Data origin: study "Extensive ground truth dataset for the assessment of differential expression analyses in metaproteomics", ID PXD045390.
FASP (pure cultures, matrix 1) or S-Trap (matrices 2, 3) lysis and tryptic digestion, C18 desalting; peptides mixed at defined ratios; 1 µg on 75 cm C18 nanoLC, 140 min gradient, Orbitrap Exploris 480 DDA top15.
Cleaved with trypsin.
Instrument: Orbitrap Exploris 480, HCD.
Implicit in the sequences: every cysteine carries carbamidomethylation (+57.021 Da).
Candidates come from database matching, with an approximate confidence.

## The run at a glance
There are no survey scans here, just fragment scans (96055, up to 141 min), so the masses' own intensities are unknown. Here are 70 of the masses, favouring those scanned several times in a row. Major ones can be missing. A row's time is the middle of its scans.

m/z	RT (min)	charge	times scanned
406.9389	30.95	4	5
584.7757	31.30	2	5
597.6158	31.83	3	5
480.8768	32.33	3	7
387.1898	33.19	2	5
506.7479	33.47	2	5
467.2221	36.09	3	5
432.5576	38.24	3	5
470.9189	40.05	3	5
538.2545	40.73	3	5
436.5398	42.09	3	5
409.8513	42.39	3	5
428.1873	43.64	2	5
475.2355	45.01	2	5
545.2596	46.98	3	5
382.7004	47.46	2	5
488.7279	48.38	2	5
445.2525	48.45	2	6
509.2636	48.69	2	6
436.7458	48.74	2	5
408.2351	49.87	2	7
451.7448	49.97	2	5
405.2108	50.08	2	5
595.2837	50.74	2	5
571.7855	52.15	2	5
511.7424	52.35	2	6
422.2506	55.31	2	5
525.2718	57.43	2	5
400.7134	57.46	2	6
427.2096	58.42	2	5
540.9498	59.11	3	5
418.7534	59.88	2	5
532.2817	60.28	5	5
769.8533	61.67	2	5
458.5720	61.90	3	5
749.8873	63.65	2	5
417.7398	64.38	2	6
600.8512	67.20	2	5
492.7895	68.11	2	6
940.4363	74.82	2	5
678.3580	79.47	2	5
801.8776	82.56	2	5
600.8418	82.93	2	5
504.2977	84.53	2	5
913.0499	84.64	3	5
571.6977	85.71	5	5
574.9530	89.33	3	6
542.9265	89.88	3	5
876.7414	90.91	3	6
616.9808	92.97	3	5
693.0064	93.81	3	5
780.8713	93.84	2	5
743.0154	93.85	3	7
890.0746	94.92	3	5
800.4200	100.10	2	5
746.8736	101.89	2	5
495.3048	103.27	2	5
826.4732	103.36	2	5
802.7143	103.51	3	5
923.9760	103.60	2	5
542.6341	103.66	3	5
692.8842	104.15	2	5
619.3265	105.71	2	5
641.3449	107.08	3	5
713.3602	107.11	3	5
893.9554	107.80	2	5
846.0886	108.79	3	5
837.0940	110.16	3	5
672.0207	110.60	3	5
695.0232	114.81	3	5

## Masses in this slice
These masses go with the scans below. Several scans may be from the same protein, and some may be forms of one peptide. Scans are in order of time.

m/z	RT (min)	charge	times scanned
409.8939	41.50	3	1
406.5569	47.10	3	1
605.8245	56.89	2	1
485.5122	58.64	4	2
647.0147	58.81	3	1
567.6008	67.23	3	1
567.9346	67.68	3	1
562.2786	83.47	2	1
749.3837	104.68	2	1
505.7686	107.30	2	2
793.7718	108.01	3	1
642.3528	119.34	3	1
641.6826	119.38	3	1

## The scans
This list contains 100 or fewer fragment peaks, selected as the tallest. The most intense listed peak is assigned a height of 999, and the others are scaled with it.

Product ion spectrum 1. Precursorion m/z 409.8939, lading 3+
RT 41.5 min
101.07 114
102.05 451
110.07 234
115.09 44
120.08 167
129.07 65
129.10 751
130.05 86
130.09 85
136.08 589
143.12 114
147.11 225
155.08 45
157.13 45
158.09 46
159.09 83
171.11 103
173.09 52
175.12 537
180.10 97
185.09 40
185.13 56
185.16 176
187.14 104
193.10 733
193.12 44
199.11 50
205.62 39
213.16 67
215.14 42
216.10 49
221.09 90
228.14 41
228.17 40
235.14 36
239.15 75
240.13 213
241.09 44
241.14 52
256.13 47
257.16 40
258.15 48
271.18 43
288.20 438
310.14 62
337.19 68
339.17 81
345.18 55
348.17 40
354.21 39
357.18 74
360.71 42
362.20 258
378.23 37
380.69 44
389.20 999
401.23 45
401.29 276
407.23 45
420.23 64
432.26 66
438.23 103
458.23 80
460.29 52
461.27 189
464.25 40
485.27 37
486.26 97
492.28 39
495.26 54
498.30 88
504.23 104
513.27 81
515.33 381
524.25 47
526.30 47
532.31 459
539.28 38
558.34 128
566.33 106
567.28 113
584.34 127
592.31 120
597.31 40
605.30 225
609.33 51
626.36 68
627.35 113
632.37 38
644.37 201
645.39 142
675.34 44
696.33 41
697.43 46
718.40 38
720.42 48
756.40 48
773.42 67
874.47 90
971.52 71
Ranking:
  QKPTEENLIR - 99%
Marked peaks: 101.07 (a1), 102.05 (immonium E), 120.08 (b2-H2O^2+), 158.09 (y1-NH3), 175.12 (y1), 228.14 (b4^2+), 239.15 (b2-H2O), 240.13 (b2-NH3), 257.16 (b2), 271.18 (y2-NH3), 288.20 (y2), 337.19 (b3-NH3), 348.17 (b6-H2O^2+), 354.21 (b3), 357.18 (b6^2+), 401.29 (y3), 438.23 (b4-NH3), 486.26 (y8^2+), 498.30 (y4-NH3), 515.33 (y4), 567.28 (b5-NH3), 626.36 (y5-H2O), 627.35 (y5-NH3), 644.37 (y5), 696.33 (b6-NH3), 773.42 (y6), 874.47 (y7), 971.52 (y8)
Apparently also in the isolation window: VKPSATIAVSQK (3+, m/z 410.25): 147.11 (y1), 228.17 (b2), 362.20 (y3), 461.27 (y4), 532.31 (y5), 584.34 (b6), 697.43 (b7)

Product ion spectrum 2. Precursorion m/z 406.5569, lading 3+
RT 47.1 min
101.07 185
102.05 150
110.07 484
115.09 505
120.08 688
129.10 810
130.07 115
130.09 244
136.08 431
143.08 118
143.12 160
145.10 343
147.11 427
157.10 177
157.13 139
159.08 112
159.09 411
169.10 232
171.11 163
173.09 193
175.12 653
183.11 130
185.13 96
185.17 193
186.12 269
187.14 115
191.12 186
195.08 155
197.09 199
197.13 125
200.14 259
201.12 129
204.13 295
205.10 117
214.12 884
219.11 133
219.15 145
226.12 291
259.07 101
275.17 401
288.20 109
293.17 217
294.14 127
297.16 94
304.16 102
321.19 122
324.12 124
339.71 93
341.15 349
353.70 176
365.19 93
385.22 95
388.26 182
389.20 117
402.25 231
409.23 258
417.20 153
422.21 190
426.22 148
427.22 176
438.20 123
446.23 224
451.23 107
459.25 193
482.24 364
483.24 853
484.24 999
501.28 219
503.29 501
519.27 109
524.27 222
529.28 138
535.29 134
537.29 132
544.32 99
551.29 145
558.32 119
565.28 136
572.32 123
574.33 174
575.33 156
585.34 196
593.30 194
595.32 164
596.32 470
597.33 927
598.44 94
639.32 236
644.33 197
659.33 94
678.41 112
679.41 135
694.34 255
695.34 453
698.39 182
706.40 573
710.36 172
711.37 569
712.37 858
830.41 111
Ranking:
  AAHHLNWLAGK - 90%
Marked peaks: 110.07 (immonium H), 115.09 (a2), 129.10 (y1-H2O), 130.09 (y1-NH3), 143.08 (b2), 147.11 (y1), 159.09 (immonium W), 186.12 (y2-H2O), 204.13 (y2), 275.17 (y3), 388.26 (y4), 389.20 (a4), 417.20 (b4), 574.33 (y5), 644.33 (b6), 830.41 (b7)

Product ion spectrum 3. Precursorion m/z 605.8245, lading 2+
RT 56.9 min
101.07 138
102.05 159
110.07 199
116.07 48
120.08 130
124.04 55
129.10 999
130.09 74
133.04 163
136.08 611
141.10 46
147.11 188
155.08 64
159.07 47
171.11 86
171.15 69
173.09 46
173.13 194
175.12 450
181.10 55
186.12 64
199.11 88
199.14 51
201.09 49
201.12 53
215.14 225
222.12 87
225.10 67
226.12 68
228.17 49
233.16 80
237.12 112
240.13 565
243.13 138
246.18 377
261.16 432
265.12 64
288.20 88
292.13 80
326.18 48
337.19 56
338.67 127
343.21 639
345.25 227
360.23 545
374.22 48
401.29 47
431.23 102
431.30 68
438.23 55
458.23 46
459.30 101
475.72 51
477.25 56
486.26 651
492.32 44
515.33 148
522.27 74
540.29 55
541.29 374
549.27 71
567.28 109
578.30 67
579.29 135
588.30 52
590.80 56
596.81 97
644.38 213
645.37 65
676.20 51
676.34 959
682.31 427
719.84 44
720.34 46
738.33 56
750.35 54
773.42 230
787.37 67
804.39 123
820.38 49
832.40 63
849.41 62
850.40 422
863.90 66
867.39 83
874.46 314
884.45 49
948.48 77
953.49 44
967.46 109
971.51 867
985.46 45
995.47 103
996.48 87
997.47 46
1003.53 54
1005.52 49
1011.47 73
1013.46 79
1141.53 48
Compared with scan 1, the neutral mass is about 17.03 Da lighter. Shared peaks include that scan's y2, y3, y4, y5, y6, y7, y8 and y8^2+. Shifted by that mass: that scan's b2 to 240.13, b3 to 337.19.
Ranking:
  (-17.03)-QKPTEENLIR - 99%
Marked peaks: 101.07 (immonium Q), 102.05 (immonium E), 175.12 (y1), 222.12 (b2-H2O), 240.13 (b2), 288.20 (y2), 337.19 (b3), 401.29 (y3), 438.23 (b4), 477.25 (y8-H2O^2+), 486.26 (y8^2+), 515.33 (y4), 567.28 (b5), 644.38 (y5), 773.42 (y6), 874.46 (y7), 971.51 (y8)
Apparently also in the isolation window: SHAGTLDPAYQPGPYSR (3+, m/z 606.29): 225.10 (b2), 522.27 (y4), 579.29 (y5), 676.34 (y6), 682.31 (b7), 850.40 (b9), 1141.53 (b11)

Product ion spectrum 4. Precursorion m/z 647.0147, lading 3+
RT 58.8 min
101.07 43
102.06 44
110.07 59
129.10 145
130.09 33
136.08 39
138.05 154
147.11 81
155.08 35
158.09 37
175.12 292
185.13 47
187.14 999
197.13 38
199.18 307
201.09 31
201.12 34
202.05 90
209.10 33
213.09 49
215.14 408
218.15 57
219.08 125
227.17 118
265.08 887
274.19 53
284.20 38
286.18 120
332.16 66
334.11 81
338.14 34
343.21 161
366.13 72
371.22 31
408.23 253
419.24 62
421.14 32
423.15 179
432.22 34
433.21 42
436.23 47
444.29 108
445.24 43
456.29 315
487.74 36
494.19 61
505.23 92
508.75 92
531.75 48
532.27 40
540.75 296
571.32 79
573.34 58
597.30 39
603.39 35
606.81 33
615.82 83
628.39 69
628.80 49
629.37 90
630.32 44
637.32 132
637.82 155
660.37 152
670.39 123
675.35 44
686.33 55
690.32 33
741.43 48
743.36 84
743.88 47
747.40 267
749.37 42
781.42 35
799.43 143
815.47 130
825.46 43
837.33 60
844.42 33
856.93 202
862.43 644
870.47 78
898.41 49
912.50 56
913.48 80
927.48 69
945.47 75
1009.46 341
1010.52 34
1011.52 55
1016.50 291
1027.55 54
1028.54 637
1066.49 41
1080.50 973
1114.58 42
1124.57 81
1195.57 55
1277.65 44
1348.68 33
Ranking:
  LLGAVHAYSPDPDKSAVAK - 99%
Marked peaks: 110.07 (immonium H), 129.10 (y1-H2O), 130.09 (y1-NH3), 136.08 (immonium Y), 147.11 (y1), 199.18 (a2), 201.12 (y2-NH3), 218.15 (y2), 227.17 (b2), 284.20 (b3), 408.23 (y8^2+), 603.39 (y6), 630.32 (y12-H2O^2+), 743.36 (y14^2+), 815.47 (y8), 825.46 (b8), 856.93 (y17^2+), 912.50 (b9), 913.48 (y18^2+), 1010.52 (y10-NH3), 1027.55 (y10), 1114.58 (y11), 1124.57 (b11), 1277.65 (y12), 1348.68 (y13)

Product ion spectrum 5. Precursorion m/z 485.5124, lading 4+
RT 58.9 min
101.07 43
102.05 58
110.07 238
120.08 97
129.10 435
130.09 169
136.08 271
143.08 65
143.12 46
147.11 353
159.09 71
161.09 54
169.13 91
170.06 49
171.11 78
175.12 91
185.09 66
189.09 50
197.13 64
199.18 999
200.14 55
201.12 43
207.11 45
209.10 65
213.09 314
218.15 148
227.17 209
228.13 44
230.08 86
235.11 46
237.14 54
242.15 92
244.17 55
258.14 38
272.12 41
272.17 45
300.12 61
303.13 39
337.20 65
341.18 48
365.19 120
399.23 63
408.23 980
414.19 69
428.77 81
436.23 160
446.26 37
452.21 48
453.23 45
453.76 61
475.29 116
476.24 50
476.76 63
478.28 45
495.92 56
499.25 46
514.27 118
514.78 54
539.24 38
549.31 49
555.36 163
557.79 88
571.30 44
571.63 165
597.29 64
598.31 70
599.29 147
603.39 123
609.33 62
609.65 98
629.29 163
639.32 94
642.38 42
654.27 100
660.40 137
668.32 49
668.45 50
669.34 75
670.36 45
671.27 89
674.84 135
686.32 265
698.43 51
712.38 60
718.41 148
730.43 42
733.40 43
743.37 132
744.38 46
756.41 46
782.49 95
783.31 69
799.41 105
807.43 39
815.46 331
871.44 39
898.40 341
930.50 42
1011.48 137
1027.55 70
The same neutral mass as scan 4, at another charge and at about the same time. Shared peaks include that scan's b2, y1, y2, y6, y8, y8^2+, y10 and y14^2+.
Ranking:
  LLGAVHAYSPDPDKSAVAK - 99%
Marked peaks: 110.07 (immonium H), 129.10 (y1-H2O), 130.09 (y1-NH3), 136.08 (immonium Y), 143.12 (internal LG-CO), 147.11 (y1), 171.11 (internal LG), 185.09 (internal SP), 199.18 (a2), 200.14 (y2-H2O), 201.12 (y2-NH3), 207.11 (internal AY-CO), 209.10 (internal HA), 213.09 (internal PD), 218.15 (y2), 227.17 (b2), 228.13 (internal GAV), 235.11 (internal AY), 237.14 (internal VH), 242.15 (internal LGA), 258.14 (internal SAV), 300.12 (internal SPD), 341.18 (internal PDK), 365.19 (internal GAVH), 399.23 (y8-H2O^2+), 408.23 (y8^2+), 475.29 (y5), 495.92 (y14^3+), 514.27 (y10^2+), 557.79 (y11^2+), 571.63 (y17^3+), 598.31 (b18^3+), 603.39 (y6), 609.33 (y18^3+), 639.32 (y12^2+), 674.84 (y13^2+), 718.41 (y7), 743.37 (y14^2+), 815.46 (y8), 930.50 (y9), 1027.55 (y10)

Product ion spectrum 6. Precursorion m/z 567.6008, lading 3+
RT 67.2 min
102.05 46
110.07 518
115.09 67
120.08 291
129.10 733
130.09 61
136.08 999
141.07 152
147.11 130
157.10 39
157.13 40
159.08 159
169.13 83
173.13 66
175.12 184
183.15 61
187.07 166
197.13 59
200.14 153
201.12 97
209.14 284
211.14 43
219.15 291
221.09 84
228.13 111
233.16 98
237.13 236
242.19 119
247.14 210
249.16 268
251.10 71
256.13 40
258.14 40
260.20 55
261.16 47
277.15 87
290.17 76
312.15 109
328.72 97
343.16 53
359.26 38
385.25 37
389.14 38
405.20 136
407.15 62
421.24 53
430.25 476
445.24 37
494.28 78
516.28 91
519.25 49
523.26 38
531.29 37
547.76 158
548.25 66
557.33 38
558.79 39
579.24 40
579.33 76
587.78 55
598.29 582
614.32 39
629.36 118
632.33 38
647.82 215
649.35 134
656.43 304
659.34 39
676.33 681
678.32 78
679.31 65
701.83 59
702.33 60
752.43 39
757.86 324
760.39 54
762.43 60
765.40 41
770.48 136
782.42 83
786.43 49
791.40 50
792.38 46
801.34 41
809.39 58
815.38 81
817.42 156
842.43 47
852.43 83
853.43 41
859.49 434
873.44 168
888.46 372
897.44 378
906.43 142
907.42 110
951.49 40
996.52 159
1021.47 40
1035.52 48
Ranking:
  ADYGVTGLDAEDYRR - 99%
Marked peaks: 102.05 (immonium E), 136.08 (immonium Y), 159.08 (a2), 175.12 (y1), 187.07 (b2), 258.14 (internal GVT), 389.14 (b4-H2O), 405.20 (y6^2+), 407.15 (b4), 494.28 (y3), 519.25 (y8^2+), 547.76 (y9^2+), 598.29 (y10^2+), 647.82 (y11^2+), 676.33 (y12^2+), 757.86 (y13^2+), 809.39 (y6), 815.38 (y14^2+)

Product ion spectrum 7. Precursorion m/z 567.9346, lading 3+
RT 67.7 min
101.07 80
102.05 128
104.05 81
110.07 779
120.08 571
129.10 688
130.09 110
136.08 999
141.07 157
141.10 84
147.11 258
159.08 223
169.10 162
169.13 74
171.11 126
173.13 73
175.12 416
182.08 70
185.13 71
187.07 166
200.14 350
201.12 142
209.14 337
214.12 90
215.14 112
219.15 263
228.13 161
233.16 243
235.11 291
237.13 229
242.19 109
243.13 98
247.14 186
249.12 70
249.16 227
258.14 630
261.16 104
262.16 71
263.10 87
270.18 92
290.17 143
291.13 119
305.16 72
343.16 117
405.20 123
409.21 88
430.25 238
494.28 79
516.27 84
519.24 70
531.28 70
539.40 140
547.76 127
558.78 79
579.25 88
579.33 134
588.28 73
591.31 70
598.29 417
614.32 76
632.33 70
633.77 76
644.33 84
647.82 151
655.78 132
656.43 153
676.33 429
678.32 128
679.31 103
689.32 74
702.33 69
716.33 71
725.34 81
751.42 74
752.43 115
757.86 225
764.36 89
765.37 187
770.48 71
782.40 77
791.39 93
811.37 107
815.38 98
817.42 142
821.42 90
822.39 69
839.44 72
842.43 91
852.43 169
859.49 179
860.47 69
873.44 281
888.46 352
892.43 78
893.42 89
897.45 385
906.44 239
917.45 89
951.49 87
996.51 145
Ranking:
  ADYGVTGLDAEDYRR with an M+1 precursor - 99%
Marked peaks: 102.05 (immonium E), 136.08 (immonium Y), 159.08 (a2), 175.12 (y1), 187.07 (b2), 258.14 (internal GVT), 305.16 (y4^2+), 405.20 (y6^2+), 494.28 (y3), 519.24 (y8^2+), 547.76 (y9^2+), 591.31 (y4-H2O), 598.29 (y10^2+), 647.82 (y11^2+), 676.33 (y12^2+), 757.86 (y13^2+), 815.38 (y14^2+)

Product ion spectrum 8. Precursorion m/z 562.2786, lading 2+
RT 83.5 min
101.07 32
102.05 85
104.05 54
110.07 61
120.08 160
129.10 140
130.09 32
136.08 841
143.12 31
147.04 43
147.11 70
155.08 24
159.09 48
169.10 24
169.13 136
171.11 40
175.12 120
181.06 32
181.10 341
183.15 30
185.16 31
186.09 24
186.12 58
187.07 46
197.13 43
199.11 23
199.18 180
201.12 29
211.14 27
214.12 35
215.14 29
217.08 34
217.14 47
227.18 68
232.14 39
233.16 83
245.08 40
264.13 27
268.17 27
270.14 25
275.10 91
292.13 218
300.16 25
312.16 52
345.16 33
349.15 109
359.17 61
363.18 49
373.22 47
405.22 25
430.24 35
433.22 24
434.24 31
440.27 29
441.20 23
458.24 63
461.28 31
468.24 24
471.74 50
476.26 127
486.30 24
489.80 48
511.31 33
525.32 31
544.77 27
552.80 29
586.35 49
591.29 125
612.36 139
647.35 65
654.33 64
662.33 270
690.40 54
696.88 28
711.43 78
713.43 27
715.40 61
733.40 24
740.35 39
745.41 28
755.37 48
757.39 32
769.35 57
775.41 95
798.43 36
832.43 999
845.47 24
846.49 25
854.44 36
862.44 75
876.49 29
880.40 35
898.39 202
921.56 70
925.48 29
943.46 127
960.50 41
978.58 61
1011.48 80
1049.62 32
Ranking:
  YQGLADIMGR - 99%
Marked peaks: 101.07 (immonium Q), 104.05 (immonium M), 136.08 (immonium Y), 143.12 (internal GL-CO), 171.11 (internal GL), 175.12 (y1), 186.09 (internal QG), 187.07 (internal AD), 232.14 (y2), 264.13 (a2), 275.10 (b2-NH3), 292.13 (b2), 300.16 (internal LAD), 349.15 (b3), 363.18 (y3), 471.74 (y9-H2O^2+), 476.26 (y4), 591.29 (y5), 662.33 (y6), 775.41 (y7), 832.43 (y8), 943.46 (y9-NH3), 960.50 (y9)
Apparently also in the isolation window: IMNVIGEPVDEAGPLVTAHKR (4+, m/z 562.30): 359.17 (b3), 440.27 (y3), 458.24 (b4), 511.31 (y4), 612.36 (y5), 711.43 (y6), 757.39 (b7), 854.44 (b8), 921.56 (y8), 978.58 (y9), 1049.62 (y10)

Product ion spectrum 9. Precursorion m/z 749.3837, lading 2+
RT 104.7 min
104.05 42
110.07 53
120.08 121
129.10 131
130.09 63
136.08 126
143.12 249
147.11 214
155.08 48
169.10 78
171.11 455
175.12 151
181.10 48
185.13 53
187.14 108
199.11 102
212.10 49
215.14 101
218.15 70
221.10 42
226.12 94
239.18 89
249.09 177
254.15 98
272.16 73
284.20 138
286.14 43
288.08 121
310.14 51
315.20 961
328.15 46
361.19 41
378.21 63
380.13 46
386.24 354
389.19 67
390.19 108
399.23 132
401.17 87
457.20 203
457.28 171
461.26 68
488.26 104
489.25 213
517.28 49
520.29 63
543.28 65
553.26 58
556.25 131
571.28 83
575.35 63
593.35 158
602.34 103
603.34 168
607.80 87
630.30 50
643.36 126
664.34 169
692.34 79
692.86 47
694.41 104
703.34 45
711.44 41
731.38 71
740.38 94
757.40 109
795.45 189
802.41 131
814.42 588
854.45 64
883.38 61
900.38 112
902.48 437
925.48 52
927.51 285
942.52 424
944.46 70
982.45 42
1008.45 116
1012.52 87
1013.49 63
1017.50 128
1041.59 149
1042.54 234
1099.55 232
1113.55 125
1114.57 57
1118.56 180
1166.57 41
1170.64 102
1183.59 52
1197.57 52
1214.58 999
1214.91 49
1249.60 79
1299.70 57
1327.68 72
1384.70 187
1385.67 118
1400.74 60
Ranking:
  IGLN(+0.98)GDLGNWAAPAK - 99%
Marked peaks: 129.10 (y1-H2O), 130.09 (y1-NH3), 143.12 (a2), 147.11 (y1), 169.10 (internal AP), 171.11 (b2), 218.15 (y2), 284.20 (b3), 286.14 (internal GLN(+0.98)), 288.08 (internal N(+0.98)GD), 315.20 (y3), 386.24 (y4), 399.23 (b4), 401.17 (internal LN(+0.98)GD), 457.28 (y5), 543.28 (a6), 553.26 (b6-H2O), 571.28 (b6), 607.80 (y12^2+), 643.36 (y6), 664.34 (y13^2+), 692.86 (y14^2+), 740.38 (precursor-H2O^2+), 757.40 (y7), 814.42 (y8), 927.51 (y9), 1042.54 (y10), 1099.55 (y11), 1166.57 (b12-NH3), 1183.59 (b12), 1197.57 (y12-NH3), 1214.58 (y12), 1327.68 (y13), 1384.70 (y14)

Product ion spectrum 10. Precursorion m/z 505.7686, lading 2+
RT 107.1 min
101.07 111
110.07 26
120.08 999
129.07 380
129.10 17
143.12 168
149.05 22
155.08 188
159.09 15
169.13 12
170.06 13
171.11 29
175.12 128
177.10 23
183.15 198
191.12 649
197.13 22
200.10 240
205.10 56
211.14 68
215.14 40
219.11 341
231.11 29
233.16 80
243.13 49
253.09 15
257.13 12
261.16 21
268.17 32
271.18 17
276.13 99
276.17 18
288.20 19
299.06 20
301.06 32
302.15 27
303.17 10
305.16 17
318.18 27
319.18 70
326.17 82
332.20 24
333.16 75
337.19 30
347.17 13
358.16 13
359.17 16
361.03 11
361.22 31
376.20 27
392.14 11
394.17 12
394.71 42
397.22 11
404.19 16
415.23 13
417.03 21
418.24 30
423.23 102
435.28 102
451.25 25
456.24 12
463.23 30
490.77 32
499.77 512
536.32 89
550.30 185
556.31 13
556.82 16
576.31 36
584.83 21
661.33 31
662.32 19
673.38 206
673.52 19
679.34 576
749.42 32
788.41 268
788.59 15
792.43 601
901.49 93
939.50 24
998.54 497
Ranking:
  AFIEDFLR - 99%
Marked peaks: 120.08 (immonium F), 175.12 (y1), 191.12 (a2), 215.14 (internal IE-CO), 219.11 (b2), 233.16 (internal FI-CO), 243.13 (internal IE), 261.16 (internal FI), 271.18 (y2-NH3), 288.20 (y2), 332.20 (b3), 358.16 (internal IED), 392.14 (internal EDF), 418.24 (y3-NH3), 435.28 (y3), 550.30 (y4), 661.33 (y5-H2O), 662.32 (y5-NH3), 679.34 (y5), 792.43 (y6), 939.50 (y7)
Apparently also in the isolation window: AGAFGIPIDHIFTR (3+, m/z 505.61): 129.07 (b2), 200.10 (b3), 276.17 (y2), 347.17 (b4), 404.19 (b5), 423.23 (y3), 536.32 (y4), 673.38 (y5), 788.41 (y6), 901.49 (y7), 998.54 (y8)

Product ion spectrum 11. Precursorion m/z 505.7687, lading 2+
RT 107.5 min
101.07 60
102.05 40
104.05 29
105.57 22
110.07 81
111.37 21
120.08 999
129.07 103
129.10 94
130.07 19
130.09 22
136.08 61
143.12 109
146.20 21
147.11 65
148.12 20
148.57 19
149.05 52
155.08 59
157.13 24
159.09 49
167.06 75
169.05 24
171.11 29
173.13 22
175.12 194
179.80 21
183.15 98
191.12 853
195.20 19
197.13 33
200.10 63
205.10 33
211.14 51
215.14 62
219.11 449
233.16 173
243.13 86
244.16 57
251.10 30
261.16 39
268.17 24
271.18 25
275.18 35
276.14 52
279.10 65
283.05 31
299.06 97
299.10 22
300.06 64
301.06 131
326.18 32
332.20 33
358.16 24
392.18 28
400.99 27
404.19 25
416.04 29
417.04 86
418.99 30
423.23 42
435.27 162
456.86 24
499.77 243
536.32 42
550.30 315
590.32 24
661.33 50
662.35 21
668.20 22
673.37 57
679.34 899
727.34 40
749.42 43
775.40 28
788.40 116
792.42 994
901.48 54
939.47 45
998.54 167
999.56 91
Same precursor as scan 10 and at about the same time. The peaks in common include that scan's b2, b3, y1, y3, y4, y5 and y6.
Ranking:
  AFIEDFLR - 95%
Marked peaks: 102.05 (immonium E), 120.08 (immonium F), 175.12 (y1), 191.12 (a2), 215.14 (internal IE-CO), 219.11 (b2), 233.16 (internal FI-CO), 243.13 (internal IE), 261.16 (internal FI), 271.18 (y2-NH3), 332.20 (b3), 435.27 (y3), 550.30 (y4), 661.33 (y5-H2O), 679.34 (y5), 775.40 (y6-NH3), 792.42 (y6)
Apparently also in the isolation window: AGAFGIPIDHIFTR (3+, m/z 505.61): 129.07 (b2), 200.10 (b3), 404.19 (b5), 423.23 (y3), 536.32 (y4), 673.37 (y5), 788.40 (y6), 998.54 (y8)

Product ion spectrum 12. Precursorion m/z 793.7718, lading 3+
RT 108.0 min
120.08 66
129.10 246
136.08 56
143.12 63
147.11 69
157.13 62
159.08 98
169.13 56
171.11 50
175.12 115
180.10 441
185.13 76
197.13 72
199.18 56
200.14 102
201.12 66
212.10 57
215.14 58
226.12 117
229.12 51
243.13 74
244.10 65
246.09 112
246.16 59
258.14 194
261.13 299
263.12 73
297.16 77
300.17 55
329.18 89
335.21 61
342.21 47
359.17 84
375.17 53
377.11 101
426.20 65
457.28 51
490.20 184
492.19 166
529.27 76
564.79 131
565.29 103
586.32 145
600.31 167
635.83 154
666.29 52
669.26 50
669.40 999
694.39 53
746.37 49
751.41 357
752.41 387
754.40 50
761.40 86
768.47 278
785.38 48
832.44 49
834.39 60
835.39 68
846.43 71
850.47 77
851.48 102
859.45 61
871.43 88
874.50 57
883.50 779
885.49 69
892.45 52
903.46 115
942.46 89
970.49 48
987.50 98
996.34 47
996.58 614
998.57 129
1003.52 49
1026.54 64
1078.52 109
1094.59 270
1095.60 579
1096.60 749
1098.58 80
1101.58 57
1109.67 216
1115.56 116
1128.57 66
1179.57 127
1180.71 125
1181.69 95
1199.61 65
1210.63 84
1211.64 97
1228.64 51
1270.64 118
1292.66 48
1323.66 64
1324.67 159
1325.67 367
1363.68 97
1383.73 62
Ranking:
  SAVAKEPYGPGAAALIDVPAALAAR - 99%
Marked peaks: 136.08 (immonium Y), 159.08 (b2), 175.12 (y1), 212.10 (internal GPG), 226.12 (internal PGA), 246.16 (y2), 258.14 (b3), 297.16 (internal PGAA), 300.17 (y3-NH3), 329.18 (b4), 335.21 (y7^2+), 457.28 (b5), 529.27 (b11^2+), 564.79 (b12^2+), 586.32 (b6), 600.31 (b13^2+), 635.83 (b14^2+), 669.40 (y7), 768.47 (y8), 846.43 (b8), 883.50 (y9), 903.46 (b9), 996.58 (y10), 1094.59 (b24-NH3^2+), 1109.67 (y11), 1128.57 (b12), 1180.71 (y12), 1199.61 (b13), 1270.64 (b14), 1383.73 (b15)
Apparently also in the isolation window: IM(+15.99)NDPFVGSLTFAR (2+, m/z 792.40): 261.13 (b2), 375.17 (b3), 490.20 (b4), 694.39 (y6), 751.41 (y7), 850.47 (y8), 1323.66 (y12)

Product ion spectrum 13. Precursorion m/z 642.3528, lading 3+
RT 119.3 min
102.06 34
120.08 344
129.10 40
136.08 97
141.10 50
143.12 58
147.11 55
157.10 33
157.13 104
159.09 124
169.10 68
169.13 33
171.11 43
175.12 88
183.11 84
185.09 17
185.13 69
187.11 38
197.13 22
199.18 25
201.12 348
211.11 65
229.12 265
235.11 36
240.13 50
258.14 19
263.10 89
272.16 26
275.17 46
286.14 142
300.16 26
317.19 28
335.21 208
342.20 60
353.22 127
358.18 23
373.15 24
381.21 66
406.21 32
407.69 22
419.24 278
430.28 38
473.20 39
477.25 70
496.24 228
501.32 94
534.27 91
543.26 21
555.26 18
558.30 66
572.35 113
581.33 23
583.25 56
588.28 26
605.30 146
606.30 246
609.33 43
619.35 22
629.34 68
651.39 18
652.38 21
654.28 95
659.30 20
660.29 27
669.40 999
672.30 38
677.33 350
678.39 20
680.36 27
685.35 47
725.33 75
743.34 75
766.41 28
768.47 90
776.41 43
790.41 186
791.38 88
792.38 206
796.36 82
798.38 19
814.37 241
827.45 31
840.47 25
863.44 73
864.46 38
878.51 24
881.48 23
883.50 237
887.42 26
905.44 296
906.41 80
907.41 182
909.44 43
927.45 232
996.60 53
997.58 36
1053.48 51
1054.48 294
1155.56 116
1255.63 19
Ranking:
  EPYGPGAAALIDVPAALAAR with an M+2 precursor - 99%
Marked peaks: 102.06 (a1), 136.08 (immonium Y), 175.12 (y1), 240.13 (internal PAA), 317.19 (y3), 335.21 (y7^2+), 342.20 (internal LID), 353.22 (internal PAAL), 430.28 (y4), 501.32 (y5), 543.26 (internal PYGPGA), 572.35 (y6), 583.25 (b6-H2O), 652.38 (y7-NH3), 654.28 (b7-H2O), 669.40 (y7), 672.30 (b7), 725.33 (b8-H2O), 743.34 (b8), 768.47 (y8), 796.36 (b9-H2O), 814.37 (b9), 883.50 (y9), 909.44 (b10-H2O), 927.45 (b10), 1155.56 (b12)

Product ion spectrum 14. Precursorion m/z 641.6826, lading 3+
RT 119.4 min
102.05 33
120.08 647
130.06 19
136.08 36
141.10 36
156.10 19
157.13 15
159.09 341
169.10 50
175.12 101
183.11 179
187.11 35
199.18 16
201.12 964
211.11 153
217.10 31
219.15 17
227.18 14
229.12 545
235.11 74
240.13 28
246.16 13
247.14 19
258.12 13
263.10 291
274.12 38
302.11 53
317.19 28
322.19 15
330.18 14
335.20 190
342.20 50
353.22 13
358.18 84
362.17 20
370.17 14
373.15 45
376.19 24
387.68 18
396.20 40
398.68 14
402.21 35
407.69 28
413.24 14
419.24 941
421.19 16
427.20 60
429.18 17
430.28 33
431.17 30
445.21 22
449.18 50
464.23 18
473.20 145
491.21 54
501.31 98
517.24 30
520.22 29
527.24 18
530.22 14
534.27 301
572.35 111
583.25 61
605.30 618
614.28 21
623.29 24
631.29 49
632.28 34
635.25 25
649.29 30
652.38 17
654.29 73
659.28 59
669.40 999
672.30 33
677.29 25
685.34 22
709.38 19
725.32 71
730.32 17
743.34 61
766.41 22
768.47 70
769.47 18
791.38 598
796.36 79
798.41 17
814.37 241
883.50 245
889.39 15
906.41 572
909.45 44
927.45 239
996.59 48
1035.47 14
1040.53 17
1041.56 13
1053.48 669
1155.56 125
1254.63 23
Against scan 12, this peptide measures about 456.27 Da lighter. The peaks in common include that scan's y1, y2, y7, y7^2+, y8, y9 and y10. Shifted by that mass: scan 12's b12 to 672.30 (b7 here), b13 to 743.34 (b8 here), b14 to 814.37 (b9 here), b15 to 927.45 (b10 here).
Ranking:
  EPYGPGAAALIDVPAALAAR - 99%
Marked peaks: 102.05 (a1), 136.08 (immonium Y), 175.12 (y1), 240.13 (internal PAA), 246.16 (y2), 317.19 (y3), 335.20 (y7^2+), 342.20 (internal LID), 353.22 (internal PAAL), 362.17 (a3), 413.24 (internal ALID), 429.18 (b4-H2O), 430.28 (y4), 501.31 (y5), 572.35 (y6), 583.25 (b6-H2O), 652.38 (y7-NH3), 654.29 (b7-H2O), 669.40 (y7), 672.30 (b7), 725.32 (b8-H2O), 743.34 (b8), 768.47 (y8), 796.36 (b9-H2O), 814.37 (b9), 883.50 (y9), 909.45 (b10-H2O), 927.45 (b10), 996.59 (y10), 1040.53 (b11), 1155.56 (b12), 1254.63 (b13)
Apparently also in the isolation window: EVFDWADPFR (2+, m/z 641.30): 229.12 (b2), 322.19 (y2), 376.19 (b3), 419.24 (y3), 491.21 (b4), 534.27 (y4), 605.30 (y5), 677.29 (b5), 791.38 (y6), 906.41 (y7), 1053.48 (y8)

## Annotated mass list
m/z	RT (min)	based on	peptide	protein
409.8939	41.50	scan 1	QKPTEENLIR	Xylose isomerase-like TIM barrel domain-containing protein (Q1M5V8)
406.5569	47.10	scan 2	AAHHLNWLAGK	Xylose isomerase-like TIM barrel domain-containing protein (Q1M5V8)
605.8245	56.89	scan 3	(-17.03)-QKPTEENLIR	Xylose isomerase-like TIM barrel domain-containing protein (Q1M5V8)
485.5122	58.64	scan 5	LLGAVHAYSPDPDKSAVAK	Xylose isomerase-like TIM barrel domain-containing protein (Q1M5V8)
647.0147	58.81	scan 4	LLGAVHAYSPDPDKSAVAK	Xylose isomerase-like TIM barrel domain-containing protein (Q1M5V8)
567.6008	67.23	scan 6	ADYGVTGLDAEDYRR	Xylose isomerase-like TIM barrel domain-containing protein (Q1M5V8)
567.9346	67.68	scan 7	ADYGVTGLDAEDYRR with an M+1 precursor	Xylose isomerase-like TIM barrel domain-containing protein (Q1M5V8)
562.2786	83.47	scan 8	YQGLADIMGR	Xylose isomerase-like TIM barrel domain-containing protein (Q1M5V8)
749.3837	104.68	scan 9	IGLN(+0.98)GDLGNWAAPAK	Xylose isomerase-like TIM barrel domain-containing protein (Q1M5V8)
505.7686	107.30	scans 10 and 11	AFIEDFLR	Xylose isomerase-like TIM barrel domain-containing protein (Q1M5V8)
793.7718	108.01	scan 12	SAVAKEPYGPGAAALIDVPAALAAR	Xylose isomerase-like TIM barrel domain-containing protein (Q1M5V8)
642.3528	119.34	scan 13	EPYGPGAAALIDVPAALAAR with an M+2 precursor	Xylose isomerase-like TIM barrel domain-containing protein (Q1M5V8)
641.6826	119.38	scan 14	EPYGPGAAALIDVPAALAAR	Xylose isomerase-like TIM barrel domain-containing protein (Q1M5V8)

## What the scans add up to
- Scans 1, 2, 3, 4, 5, 6, 7, 8, 9, 10, 11, 12, 13 and 14: 9 peptides of Xylose isomerase-like TIM barrel domain-containing protein (pRL110428, Q1M5V8, Rhizobium johnstonii). These scans cover residues 19-57, 136-156, 190-214, 222-236 and 271-278 of its 286 residues.